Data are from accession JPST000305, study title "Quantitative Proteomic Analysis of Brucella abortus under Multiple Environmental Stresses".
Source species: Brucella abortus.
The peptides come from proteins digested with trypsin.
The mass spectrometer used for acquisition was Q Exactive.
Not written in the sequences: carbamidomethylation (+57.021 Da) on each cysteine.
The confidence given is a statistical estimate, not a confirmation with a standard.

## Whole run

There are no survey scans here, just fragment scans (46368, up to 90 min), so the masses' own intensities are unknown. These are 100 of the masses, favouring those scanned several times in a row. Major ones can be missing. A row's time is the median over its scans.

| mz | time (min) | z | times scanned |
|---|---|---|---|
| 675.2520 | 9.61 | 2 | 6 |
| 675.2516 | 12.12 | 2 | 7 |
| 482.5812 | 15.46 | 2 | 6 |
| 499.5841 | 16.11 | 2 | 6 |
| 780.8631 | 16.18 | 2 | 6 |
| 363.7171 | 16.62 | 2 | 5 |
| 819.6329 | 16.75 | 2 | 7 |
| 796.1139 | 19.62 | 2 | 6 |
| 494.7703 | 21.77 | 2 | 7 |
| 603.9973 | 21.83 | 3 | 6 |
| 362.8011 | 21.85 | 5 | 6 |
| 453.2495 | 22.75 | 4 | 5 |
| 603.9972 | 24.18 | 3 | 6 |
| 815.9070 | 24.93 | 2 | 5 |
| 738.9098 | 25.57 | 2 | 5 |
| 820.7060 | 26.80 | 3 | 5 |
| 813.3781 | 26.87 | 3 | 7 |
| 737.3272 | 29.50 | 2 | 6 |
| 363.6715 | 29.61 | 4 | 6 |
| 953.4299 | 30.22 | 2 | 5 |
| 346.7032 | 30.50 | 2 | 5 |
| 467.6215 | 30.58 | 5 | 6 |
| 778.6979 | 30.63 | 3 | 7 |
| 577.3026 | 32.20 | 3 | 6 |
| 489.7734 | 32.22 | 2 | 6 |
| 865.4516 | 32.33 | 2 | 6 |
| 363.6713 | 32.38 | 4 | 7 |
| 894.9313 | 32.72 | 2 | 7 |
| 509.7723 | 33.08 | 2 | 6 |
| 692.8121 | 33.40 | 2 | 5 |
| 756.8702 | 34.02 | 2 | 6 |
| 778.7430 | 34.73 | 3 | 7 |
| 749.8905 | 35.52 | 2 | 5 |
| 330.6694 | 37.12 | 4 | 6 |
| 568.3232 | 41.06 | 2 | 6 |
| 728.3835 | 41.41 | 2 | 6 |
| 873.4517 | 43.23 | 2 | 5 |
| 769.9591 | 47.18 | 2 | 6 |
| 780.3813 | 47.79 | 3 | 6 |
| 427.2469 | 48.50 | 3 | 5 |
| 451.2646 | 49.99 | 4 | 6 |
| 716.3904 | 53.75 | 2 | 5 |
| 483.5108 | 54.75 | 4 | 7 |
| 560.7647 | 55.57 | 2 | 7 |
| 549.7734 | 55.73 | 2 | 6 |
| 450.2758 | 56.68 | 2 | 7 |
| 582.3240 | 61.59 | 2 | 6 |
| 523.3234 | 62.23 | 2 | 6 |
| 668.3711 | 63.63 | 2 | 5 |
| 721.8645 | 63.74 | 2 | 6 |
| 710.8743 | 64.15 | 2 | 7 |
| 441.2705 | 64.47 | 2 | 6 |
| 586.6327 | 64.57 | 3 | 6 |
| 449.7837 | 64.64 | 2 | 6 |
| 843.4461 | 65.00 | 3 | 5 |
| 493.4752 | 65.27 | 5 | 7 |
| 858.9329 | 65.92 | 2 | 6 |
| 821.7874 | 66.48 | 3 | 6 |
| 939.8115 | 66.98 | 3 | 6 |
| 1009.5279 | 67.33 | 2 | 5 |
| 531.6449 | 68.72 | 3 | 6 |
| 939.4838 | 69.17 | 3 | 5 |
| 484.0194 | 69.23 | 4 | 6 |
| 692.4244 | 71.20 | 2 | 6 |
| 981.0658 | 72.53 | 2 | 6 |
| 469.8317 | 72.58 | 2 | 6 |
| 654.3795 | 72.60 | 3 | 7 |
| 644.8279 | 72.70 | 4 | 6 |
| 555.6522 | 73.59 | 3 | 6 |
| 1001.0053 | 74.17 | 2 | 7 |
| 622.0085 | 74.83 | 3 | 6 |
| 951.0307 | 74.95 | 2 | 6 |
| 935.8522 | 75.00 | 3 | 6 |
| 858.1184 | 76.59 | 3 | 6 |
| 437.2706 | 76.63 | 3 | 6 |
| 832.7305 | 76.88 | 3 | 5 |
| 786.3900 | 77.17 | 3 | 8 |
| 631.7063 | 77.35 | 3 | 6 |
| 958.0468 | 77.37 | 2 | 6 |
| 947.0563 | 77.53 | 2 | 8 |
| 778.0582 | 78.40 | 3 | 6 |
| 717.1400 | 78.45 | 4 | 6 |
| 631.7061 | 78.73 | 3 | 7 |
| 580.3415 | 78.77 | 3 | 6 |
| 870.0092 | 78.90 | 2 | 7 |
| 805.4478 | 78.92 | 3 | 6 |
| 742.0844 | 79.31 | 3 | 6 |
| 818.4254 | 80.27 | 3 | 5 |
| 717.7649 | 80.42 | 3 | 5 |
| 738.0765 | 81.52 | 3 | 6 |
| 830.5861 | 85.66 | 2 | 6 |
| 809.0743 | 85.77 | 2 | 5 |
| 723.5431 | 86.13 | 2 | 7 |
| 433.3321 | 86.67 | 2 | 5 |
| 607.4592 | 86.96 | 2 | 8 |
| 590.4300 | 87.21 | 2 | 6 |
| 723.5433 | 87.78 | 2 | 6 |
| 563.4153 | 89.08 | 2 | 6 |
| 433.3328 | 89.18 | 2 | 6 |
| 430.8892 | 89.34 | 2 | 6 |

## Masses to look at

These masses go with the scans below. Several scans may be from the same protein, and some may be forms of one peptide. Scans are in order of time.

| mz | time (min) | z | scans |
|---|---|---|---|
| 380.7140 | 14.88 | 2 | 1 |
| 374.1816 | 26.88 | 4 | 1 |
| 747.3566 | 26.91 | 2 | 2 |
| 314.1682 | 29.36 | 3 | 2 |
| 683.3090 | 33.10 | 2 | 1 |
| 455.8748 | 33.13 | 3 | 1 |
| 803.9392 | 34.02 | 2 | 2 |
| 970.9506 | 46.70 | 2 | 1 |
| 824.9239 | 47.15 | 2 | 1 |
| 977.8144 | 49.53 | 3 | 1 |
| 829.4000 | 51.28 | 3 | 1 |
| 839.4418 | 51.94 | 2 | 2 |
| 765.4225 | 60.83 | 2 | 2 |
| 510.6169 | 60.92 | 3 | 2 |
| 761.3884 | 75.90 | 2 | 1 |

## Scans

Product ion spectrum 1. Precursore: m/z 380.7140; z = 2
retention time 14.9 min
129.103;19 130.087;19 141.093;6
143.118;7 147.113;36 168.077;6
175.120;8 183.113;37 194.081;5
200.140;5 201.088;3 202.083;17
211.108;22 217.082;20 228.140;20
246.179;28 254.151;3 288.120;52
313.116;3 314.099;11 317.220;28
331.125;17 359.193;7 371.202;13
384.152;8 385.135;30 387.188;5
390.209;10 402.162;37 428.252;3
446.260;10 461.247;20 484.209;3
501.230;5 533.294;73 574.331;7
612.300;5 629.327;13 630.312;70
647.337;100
Annotation: y1-H2O (129.10), y1-NH3 (130.09), y1 (147.11), a2 (200.14), internal EA (201.09), internal NS (202.08), b2-NH3 (211.11), internal SE (217.08), y2 (246.18), internal SEA (288.12), internal NSE-H2O (313.12), y3 (317.22), internal NSE (331.13), internal SEAV (387.19), internal NSEA (402.16), y4-H2O (428.25), y4 (446.26), y5 (533.29), y6-H2O (629.33), y6-NH3 (630.31), y6 (647.34)
Sequences that fit:
1) LNSEAVK | 99%

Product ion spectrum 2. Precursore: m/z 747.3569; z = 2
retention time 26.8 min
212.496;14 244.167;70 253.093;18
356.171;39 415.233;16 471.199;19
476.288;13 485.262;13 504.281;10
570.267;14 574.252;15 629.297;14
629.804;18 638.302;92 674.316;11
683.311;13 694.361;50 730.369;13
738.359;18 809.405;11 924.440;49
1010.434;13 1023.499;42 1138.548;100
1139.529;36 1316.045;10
Annotation: internal HD (253.09), b3 (356.17), b4 (471.20), b5 (570.27), y10-H2O++ (629.30), y10-H2O++ isotope (629.80), y10++ (638.30), y7 (924.44), y8 (1023.50)
Sequences that fit:
1) FAHDVDEETFRK | 90%

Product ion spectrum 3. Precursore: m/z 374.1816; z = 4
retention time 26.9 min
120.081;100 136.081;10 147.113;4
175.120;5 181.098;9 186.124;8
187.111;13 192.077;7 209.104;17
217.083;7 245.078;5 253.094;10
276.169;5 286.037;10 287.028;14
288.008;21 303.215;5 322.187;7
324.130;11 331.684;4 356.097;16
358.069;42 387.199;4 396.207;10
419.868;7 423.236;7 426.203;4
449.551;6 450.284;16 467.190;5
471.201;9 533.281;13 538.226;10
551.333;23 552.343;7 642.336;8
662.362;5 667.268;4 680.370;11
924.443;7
Annotation: Imm-F (120.08), y1 (147.11), internal AH (209.10), internal DE-CO (217.08), internal DE (245.08), internal HD (253.09), y4++ (276.17), y2 (303.22), internal AHD (324.13), y5-H2O++ (331.68), y6-H2O++ (396.21), y11+++ (449.55), y3 (450.28), internal HDVD (467.19), b4 (471.20), y4 (551.33), y5-H2O (662.36), y5 (680.37), y7 (924.44)
Sequences that fit:
1) FAHDVDEETFRK | 99%

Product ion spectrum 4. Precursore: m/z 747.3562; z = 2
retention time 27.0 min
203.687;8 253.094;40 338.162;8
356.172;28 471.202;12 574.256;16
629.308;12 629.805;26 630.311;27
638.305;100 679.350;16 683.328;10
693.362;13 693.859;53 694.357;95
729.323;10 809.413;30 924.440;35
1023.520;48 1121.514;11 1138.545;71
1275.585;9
The same precursor as scan 2 and at about the same time. Shared peaks include that scan's b3, b4, y7, y8 and y10++.
Annotation: internal HD (253.09), b3-H2O (338.16), b3 (356.17), b4 (471.20), y10-H2O++ (629.31), y10++ (638.31), y6 (809.41), y7 (924.44), y8 (1023.52), y9-NH3 (1121.51), y9 (1138.55), y10 (1275.59)
Sequences that fit:
1) FAHDVDEETFRK | 90%

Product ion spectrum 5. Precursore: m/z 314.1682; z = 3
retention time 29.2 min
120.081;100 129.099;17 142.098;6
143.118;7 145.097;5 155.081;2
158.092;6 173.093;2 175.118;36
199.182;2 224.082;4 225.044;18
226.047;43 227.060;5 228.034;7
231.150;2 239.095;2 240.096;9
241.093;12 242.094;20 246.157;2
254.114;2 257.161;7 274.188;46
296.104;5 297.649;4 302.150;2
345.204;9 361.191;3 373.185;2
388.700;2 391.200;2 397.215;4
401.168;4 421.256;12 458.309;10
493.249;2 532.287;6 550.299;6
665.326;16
Annotation: Imm-F (120.08), y1-NH3 (158.09), y1 (175.12), y2-NH3 (257.16), y2 (274.19), b3-H2O (373.19), y6-NH3++ (388.70), b3 (391.20), y6++ (397.22), y3 (421.26), y4-H2O (532.29), y4 (550.30), y5 (665.33)
Sequences that fit:
1) FKDEFVR | 99%

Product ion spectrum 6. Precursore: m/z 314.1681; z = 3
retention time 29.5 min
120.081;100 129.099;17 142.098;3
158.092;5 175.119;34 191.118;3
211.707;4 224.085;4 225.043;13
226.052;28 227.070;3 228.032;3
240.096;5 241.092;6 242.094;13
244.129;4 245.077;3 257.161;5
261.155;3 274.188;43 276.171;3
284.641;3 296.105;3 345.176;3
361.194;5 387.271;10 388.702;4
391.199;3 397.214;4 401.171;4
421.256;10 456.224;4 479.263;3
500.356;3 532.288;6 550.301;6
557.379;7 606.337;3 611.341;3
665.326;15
The same precursor as scan 5 and at about the same time. Recurring here: scan 5's b3, y1, y2, y3, y4, y5 and y6++.
Annotation: Imm-F (120.08), y1-NH3 (158.09), y1 (175.12), internal KD (244.13), internal DE (245.08), y2-NH3 (257.16), y2 (274.19), b2 (276.17), y6-NH3++ (388.70), b3 (391.20), y6++ (397.21), y3 (421.26), y4-H2O (532.29), y4 (550.30), y5 (665.33)
Sequences that fit:
1) FKDEFVR | 99%

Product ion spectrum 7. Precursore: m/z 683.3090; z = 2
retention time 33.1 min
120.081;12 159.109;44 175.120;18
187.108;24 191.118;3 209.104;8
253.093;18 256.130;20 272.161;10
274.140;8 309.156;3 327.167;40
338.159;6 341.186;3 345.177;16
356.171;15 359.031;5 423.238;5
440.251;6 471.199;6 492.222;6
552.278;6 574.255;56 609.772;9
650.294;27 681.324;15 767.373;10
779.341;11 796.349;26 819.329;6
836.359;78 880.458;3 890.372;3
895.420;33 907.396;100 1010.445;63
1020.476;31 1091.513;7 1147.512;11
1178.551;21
Relative to scan 3, this peptide measures about 128.09 Da lighter. Shared peaks include scan 3's b4. Shifted by that mass: scan 3's y2 to 175.12 (y1 here), y4 to 423.24 (y3 here), y5 to 552.28 (y4 here), y7 to 796.35 (y6 here).
Annotation: Imm-F (120.08), y1 (175.12), a2 (191.12), b3-H2O (338.16), b3 (356.17), y3 (423.24), b4 (471.20), y4 (552.28), y9++ (574.26), y10++ (609.77), y5 (681.32), y6 (796.35), y7 (895.42), y8 (1010.45), y9 (1147.51)
Sequences that fit:
1) FAHDVDEETFR | 99%
Probable co-eluting peptide: SVSAIAGEGTGMER (2+, m/z 682.83): b2 (187.11), b3 (274.14), b4 (345.18), y4 (492.22), y6 (650.29), y7 (779.34), y8 (836.36), y9 (907.40), y10 (1020.48), y11 (1091.51), y12 (1178.55)

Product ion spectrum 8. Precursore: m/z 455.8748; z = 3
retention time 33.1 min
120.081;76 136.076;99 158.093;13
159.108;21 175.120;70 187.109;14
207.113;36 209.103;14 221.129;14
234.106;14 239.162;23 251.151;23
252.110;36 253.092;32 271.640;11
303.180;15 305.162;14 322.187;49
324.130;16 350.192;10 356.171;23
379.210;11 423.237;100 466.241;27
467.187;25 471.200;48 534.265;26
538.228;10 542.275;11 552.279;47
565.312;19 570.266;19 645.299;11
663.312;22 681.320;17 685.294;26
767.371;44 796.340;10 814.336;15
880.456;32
Same neutral mass as scan 7, in a different charge state and at about the same time. Recurring here: that scan's b3, b4, y1, y3, y4, y5 and y6.
Annotation: Imm-F (120.08), y1-NH3 (158.09), y1 (175.12), internal AH (209.10), internal HD (253.09), y2-NH3 (305.16), y2 (322.19), internal AHD (324.13), b3 (356.17), y3 (423.24), internal HDVD (467.19), b4 (471.20), y4-H2O (534.27), a5 (542.28), y4 (552.28), b5 (570.27), y5-H2O (663.31), y5 (681.32), b6 (685.29), y6 (796.34), b7 (814.34)
Sequences that fit:
1) FAHDVDEETFR | 99%
Probable co-eluting peptide: AYGGHLSDVYGAR (3+, m/z 455.89): y3 (303.18), y4 (466.24), y5 (565.31), y7 (767.37), y8 (880.46)

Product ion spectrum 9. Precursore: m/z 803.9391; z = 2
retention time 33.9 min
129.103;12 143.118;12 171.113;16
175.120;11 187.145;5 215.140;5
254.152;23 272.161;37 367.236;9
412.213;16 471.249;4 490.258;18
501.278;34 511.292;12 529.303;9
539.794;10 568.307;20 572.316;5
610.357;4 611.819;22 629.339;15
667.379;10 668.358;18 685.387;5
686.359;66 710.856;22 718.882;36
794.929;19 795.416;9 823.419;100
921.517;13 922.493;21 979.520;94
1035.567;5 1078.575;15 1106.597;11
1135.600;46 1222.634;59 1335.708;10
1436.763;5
Annotation: a2 (143.12), b2 (171.11), y1 (175.12), internal TL-CO (187.15), internal TL (215.14), b3-H2O (254.15), b3 (272.16), b4-H2O (367.24), y9++ (412.21), y11++ (490.26), y5 (501.28), b6-H2O (511.29), b6 (529.30), y12++ (539.79), y13++ (568.31), y6 (572.32), b7-H2O (610.36), y14++ (611.82), y7 (629.34), b8-H2O (667.38), y15++ (668.36), b8 (685.39), y8 (686.36), y16++ (718.88), parent-H2O++ (794.93), y9 (823.42), b10 (921.52), y10 (922.49), b12 (1035.57), y12 (1078.58), b13 (1106.60), y13 (1135.60), y14 (1222.63), y15 (1335.71), y16 (1436.76)
Sequences that fit:
1) AVTLSGVGVHGGAPASAR | 99%

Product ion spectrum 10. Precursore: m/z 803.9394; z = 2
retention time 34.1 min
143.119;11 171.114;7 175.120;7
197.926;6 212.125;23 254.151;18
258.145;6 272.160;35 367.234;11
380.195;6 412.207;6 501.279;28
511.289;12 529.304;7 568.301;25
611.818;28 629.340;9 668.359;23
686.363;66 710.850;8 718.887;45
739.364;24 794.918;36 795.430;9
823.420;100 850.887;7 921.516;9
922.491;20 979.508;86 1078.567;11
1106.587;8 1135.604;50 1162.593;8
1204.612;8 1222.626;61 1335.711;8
Same precursor as scan 9 and at about the same time. Shared peaks include scan 9's y12, y13, y13++, y14, y14++, y15, y15++ and y16++.
Annotation: a2 (143.12), b2 (171.11), y1 (175.12), b3-H2O (254.15), internal LSG (258.15), b3 (272.16), b4-H2O (367.23), y9++ (412.21), y5 (501.28), b6-H2O (511.29), b6 (529.30), y13++ (568.30), y14++ (611.82), y7 (629.34), y15++ (668.36), y8 (686.36), y16++ (718.89), parent-H2O++ (794.92), parent-NH3++ (795.43), y9 (823.42), b10 (921.52), y10 (922.49), y11 (979.51), y12 (1078.57), b13 (1106.59), y13 (1135.60), y14-H2O (1204.61), y14 (1222.63), y15 (1335.71)
Sequences that fit:
1) AVTLSGVGVHGGAPASAR | 99%

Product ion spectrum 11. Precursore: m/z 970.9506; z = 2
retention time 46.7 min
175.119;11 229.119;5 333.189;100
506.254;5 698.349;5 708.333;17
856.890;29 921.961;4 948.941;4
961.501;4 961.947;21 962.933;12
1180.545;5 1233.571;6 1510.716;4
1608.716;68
Annotation: y1 (175.12), b2 (229.12), y3 (333.19), y8++ (506.25), y6 (708.33), y15++ (856.89), parent-H2O++ (961.95), y10-NH3 (1180.55), b11 (1233.57), b14 (1608.72)
Sequences that fit:
1) VEAGNSWGEFRPYDGTR | 90%

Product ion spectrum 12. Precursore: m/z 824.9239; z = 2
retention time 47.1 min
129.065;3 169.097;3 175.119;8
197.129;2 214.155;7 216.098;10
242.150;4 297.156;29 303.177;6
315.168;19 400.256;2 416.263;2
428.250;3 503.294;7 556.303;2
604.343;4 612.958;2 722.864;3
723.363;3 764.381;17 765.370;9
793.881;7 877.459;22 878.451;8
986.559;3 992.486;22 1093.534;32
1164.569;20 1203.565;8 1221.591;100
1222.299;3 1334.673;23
Annotation: internal GA (129.07), b2-H2O (169.10), y1 (175.12), internal QI-CO (214.16), internal SQ (216.10), internal QI (242.15), b3-H2O (297.16), y3 (303.18), b3 (315.17), a4 (400.26), y4 (416.26), b4 (428.25), y5 (503.29), y6 (604.34), y14-H2O++ (722.86), y14-NH3++ (723.36), y7 (764.38), y8 (877.46), y9 (992.49), y10 (1093.53), y11 (1164.57), y12 (1221.59), y13 (1334.67)
Sequences that fit:
1) VSQIGATDLCTSLGAR | 99%

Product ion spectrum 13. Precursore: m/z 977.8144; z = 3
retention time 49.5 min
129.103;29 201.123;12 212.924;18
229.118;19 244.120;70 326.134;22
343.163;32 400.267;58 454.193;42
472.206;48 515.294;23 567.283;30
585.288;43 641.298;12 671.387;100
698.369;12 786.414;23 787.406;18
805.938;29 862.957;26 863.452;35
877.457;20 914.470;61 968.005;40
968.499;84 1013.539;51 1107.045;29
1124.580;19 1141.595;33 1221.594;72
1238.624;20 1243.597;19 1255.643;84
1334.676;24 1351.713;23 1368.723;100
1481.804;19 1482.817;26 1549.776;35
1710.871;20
Annotation: b12++ (641.30), y8 (877.46), y21++ (1107.05), y12 (1221.59), y24++ (1243.60), y13 (1334.68), y15 (1549.78)
Sequences that fit:
1) SDIKDSAPVCAHVSQIGATDLCTSLGAR at M+2 | 90%

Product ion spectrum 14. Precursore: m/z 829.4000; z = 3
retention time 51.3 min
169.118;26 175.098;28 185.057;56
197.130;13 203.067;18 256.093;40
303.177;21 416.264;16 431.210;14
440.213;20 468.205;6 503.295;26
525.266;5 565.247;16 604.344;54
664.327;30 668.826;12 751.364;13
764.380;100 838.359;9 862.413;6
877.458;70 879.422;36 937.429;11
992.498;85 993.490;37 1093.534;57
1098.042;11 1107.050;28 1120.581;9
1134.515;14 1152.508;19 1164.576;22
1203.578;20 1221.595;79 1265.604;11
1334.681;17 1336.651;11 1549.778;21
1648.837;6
Relative to scan 12, this peptide measures about 837.34 Da heavier. Recurring here: scan 12's y6, y7, y8, y9, y10, y11, y12 and y13. Moved by the same mass: scan 12's b3 to 1152.51 (b11 here), b4 to 1265.60 (b12 here).
Annotation: b2-H2O (185.06), internal PV (197.13), b2 (203.07), b3-H2O (256.09), y3 (303.18), y4 (416.26), internal VCAH (468.21), y5 (503.30), y6 (604.34), internal PVCAHV (664.33), y7 (764.38), b8 (838.36), y8 (877.46), b9 (937.43), y9 (992.50), y10 (1093.53), y21-H2O++ (1098.04), y21++ (1107.05), b11-H2O (1134.52), b11 (1152.51), y11 (1164.58), y12-H2O (1203.58), y12 (1221.60), b12 (1265.60), y13 (1334.68), y15 (1549.78), y16 (1648.84)
Sequences that fit:
1) DSAPVCAHVSQIGATDLCTSLGAR | 99%

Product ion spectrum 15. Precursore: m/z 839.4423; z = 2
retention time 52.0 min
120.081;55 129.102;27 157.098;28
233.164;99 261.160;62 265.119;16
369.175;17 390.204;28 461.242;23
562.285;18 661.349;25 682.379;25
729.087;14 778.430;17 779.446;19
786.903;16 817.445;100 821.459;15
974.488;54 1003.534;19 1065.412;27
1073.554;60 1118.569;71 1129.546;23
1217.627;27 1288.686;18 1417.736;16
Annotation: Imm-F (120.08), y1-H2O (129.10), internal VG (157.10), a2 (233.16), b2 (261.16), b3 (390.20), b4 (461.24), y5 (562.29), y6 (661.35), y8 (817.45), y10 (1003.53), y11 (1118.57), b12 (1217.63), y13 (1288.69), y14 (1417.74)
Sequences that fit:
1) FIEAVDSVGVVTQDAK | 99%

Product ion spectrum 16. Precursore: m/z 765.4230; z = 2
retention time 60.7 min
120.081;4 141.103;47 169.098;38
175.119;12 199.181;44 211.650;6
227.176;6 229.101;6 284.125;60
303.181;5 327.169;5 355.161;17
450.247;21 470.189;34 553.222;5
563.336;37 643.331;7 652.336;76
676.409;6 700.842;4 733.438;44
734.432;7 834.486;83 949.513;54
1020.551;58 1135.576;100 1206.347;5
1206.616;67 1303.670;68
Annotation: Imm-F (120.08), internal PA-CO (141.10), internal PA (169.10), y1 (175.12), a2 (199.18), b2 (227.18), internal PAD (284.13), y2 (303.18), internal PADA (355.16), y3 (450.25), internal PADAD (470.19), y4 (563.34), y12-H2O++ (643.33), y12++ (652.34), y6 (733.44), y7 (834.49), y8 (949.51), y9 (1020.55), y10 (1135.58), y11 (1206.62), y12 (1303.67)
Sequences that fit:
1) LLPADADTGILFQR | 99%

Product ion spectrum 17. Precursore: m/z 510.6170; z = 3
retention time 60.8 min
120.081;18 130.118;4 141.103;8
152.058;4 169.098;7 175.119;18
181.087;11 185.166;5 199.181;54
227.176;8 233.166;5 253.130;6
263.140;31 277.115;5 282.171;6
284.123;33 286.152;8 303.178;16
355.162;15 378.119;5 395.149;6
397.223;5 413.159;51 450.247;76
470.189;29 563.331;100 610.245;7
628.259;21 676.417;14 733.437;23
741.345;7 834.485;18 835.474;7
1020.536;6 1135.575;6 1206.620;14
Same neutral mass as scan 16, at another charge and at about the same time. Recurring here: scan 16's y1, y2, y3, y4, y6, y7, y10 and y11.
Annotation: Imm-F (120.08), internal PA-CO (141.10), internal PA (169.10), y1 (175.12), a2 (199.18), b2 (227.18), y4++ (282.17), internal PAD (284.12), y2-NH3 (286.15), y2 (303.18), internal PADA (355.16), y3 (450.25), internal PADAD (470.19), y4 (563.33), y5 (676.42), y6 (733.44), y7 (834.49), y10 (1135.58), y11 (1206.62)
Sequences that fit:
1) LLPADADTGILFQR | 99%

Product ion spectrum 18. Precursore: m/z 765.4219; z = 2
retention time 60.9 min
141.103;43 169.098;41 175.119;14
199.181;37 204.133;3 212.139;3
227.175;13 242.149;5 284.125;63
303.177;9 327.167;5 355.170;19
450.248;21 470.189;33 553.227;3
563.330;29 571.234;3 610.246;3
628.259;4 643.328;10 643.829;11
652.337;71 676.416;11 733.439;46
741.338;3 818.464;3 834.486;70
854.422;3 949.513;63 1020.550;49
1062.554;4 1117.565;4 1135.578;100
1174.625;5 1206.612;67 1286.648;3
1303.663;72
Same neutral mass as scan 17, in a different charge state and at about the same time. The peaks in common include that scan's y2, y3, y4, y5, y6, y7, y10 and y11.
Annotation: internal PA-CO (141.10), internal PA (169.10), y1 (175.12), a2 (199.18), b2 (227.18), internal PAD (284.13), y2 (303.18), y3 (450.25), internal PADAD (470.19), y4 (563.33), internal PADADT (571.23), y12-H2O++ (643.33), y12-NH3++ (643.83), y12++ (652.34), y5 (676.42), y6 (733.44), y7 (834.49), b9 (854.42), y8 (949.51), y9 (1020.55), y10-H2O (1117.57), y10 (1135.58), y11 (1206.61), y12-NH3 (1286.65), y12 (1303.66)
Sequences that fit:
1) LLPADADTGILFQR | 99%

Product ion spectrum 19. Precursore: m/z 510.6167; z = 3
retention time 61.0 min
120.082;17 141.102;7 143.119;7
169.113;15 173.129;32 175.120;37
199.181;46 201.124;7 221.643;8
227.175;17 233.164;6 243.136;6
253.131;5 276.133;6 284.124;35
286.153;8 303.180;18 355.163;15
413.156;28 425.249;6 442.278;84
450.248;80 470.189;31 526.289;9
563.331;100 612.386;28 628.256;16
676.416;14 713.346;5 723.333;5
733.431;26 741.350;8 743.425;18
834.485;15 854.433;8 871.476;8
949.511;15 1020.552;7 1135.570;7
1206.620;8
The same precursor as scan 17 and at about the same time. The peaks in common include that scan's y2, y3, y4, y5, y6, y7, y10 and y11.
Annotation: Imm-F (120.08), y1 (175.12), a2 (199.18), b2 (227.18), internal FQ (276.13), internal PAD (284.12), y2-NH3 (286.15), y2 (303.18), internal PADA (355.16), y3 (450.25), internal PADAD (470.19), y4 (563.33), y5 (676.42), y6 (733.43), y7 (834.49), b9 (854.43), y8 (949.51), y9 (1020.55), y10 (1135.57), y11 (1206.62)
Sequences that fit:
1) LLPADADTGILFQR | 99%

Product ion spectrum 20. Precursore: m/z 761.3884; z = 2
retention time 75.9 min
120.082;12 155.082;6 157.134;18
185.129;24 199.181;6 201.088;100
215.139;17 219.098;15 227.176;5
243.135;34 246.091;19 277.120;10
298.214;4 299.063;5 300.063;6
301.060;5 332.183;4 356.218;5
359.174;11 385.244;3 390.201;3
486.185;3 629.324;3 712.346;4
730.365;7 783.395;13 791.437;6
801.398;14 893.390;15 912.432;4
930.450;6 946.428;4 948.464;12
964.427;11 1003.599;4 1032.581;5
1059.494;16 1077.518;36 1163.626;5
Annotation: Imm-F (120.08), a2 (157.13), b2 (185.13), internal LL-CO (199.18), y2-H2O (201.09), internal EI-CO (215.14), y2 (219.10), internal LL (227.18), internal EI (243.14), internal FE (277.12), b3 (298.21), y3 (332.18), internal EII (356.22), b4 (385.24), internal FEI (390.20), b6 (629.32), b7-H2O (712.35), b7 (730.37), b8-H2O (783.40), b8 (801.40), b9-H2O (930.45), b9 (948.46), b10-H2O (1059.49), b10 (1077.52)
Sequences that fit:
1) ALLSDETAFEIIEA | 99%

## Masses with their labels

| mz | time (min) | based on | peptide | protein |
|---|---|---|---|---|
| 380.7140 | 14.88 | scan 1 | LNSEAVK | lpxC |
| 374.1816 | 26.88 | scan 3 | FAHDVDEETFRK | lpxC |
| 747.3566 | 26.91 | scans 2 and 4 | FAHDVDEETFRK | lpxC |
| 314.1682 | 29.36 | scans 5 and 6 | FKDEFVR | lpxC |
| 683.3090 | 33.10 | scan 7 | FAHDVDEETFR | lpxC |
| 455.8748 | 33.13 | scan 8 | FAHDVDEETFR | lpxC |
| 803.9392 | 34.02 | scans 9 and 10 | AVTLSGVGVHGGAPASAR | lpxC |
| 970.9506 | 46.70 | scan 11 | VEAGNSWGEFRPYDGTR | lpxC |
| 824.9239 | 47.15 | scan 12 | VSQIGATDLCTSLGAR | lpxC |
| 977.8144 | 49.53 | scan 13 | SDIKDSAPVCAHVSQIGATDLCTSLGAR at M+2 | lpxC |
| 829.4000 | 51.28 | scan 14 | DSAPVCAHVSQIGATDLCTSLGAR | lpxC |
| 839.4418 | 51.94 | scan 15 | FIEAVDSVGVVTQDAK | lpxC |
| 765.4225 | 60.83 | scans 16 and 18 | LLPADADTGILFQR | lpxC |
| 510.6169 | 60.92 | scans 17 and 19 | LLPADADTGILFQR | lpxC |
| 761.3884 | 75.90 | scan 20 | ALLSDETAFEIIEA | lpxC |

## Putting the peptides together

- Scans 1, 2, 3, 4, 5, 6, 7, 8, 9, 10, 11, 12, 13, 14, 15, 16, 17, 18, 19 and 20: 12 peptides of UDP-3-O-acyl-N-acetylglucosamine deacetylase (lpxC, Q57C85). These scans cover residues 11-70, 111-126, 138-154, 171-182, 230-236 and 266-286 of its 286 residues.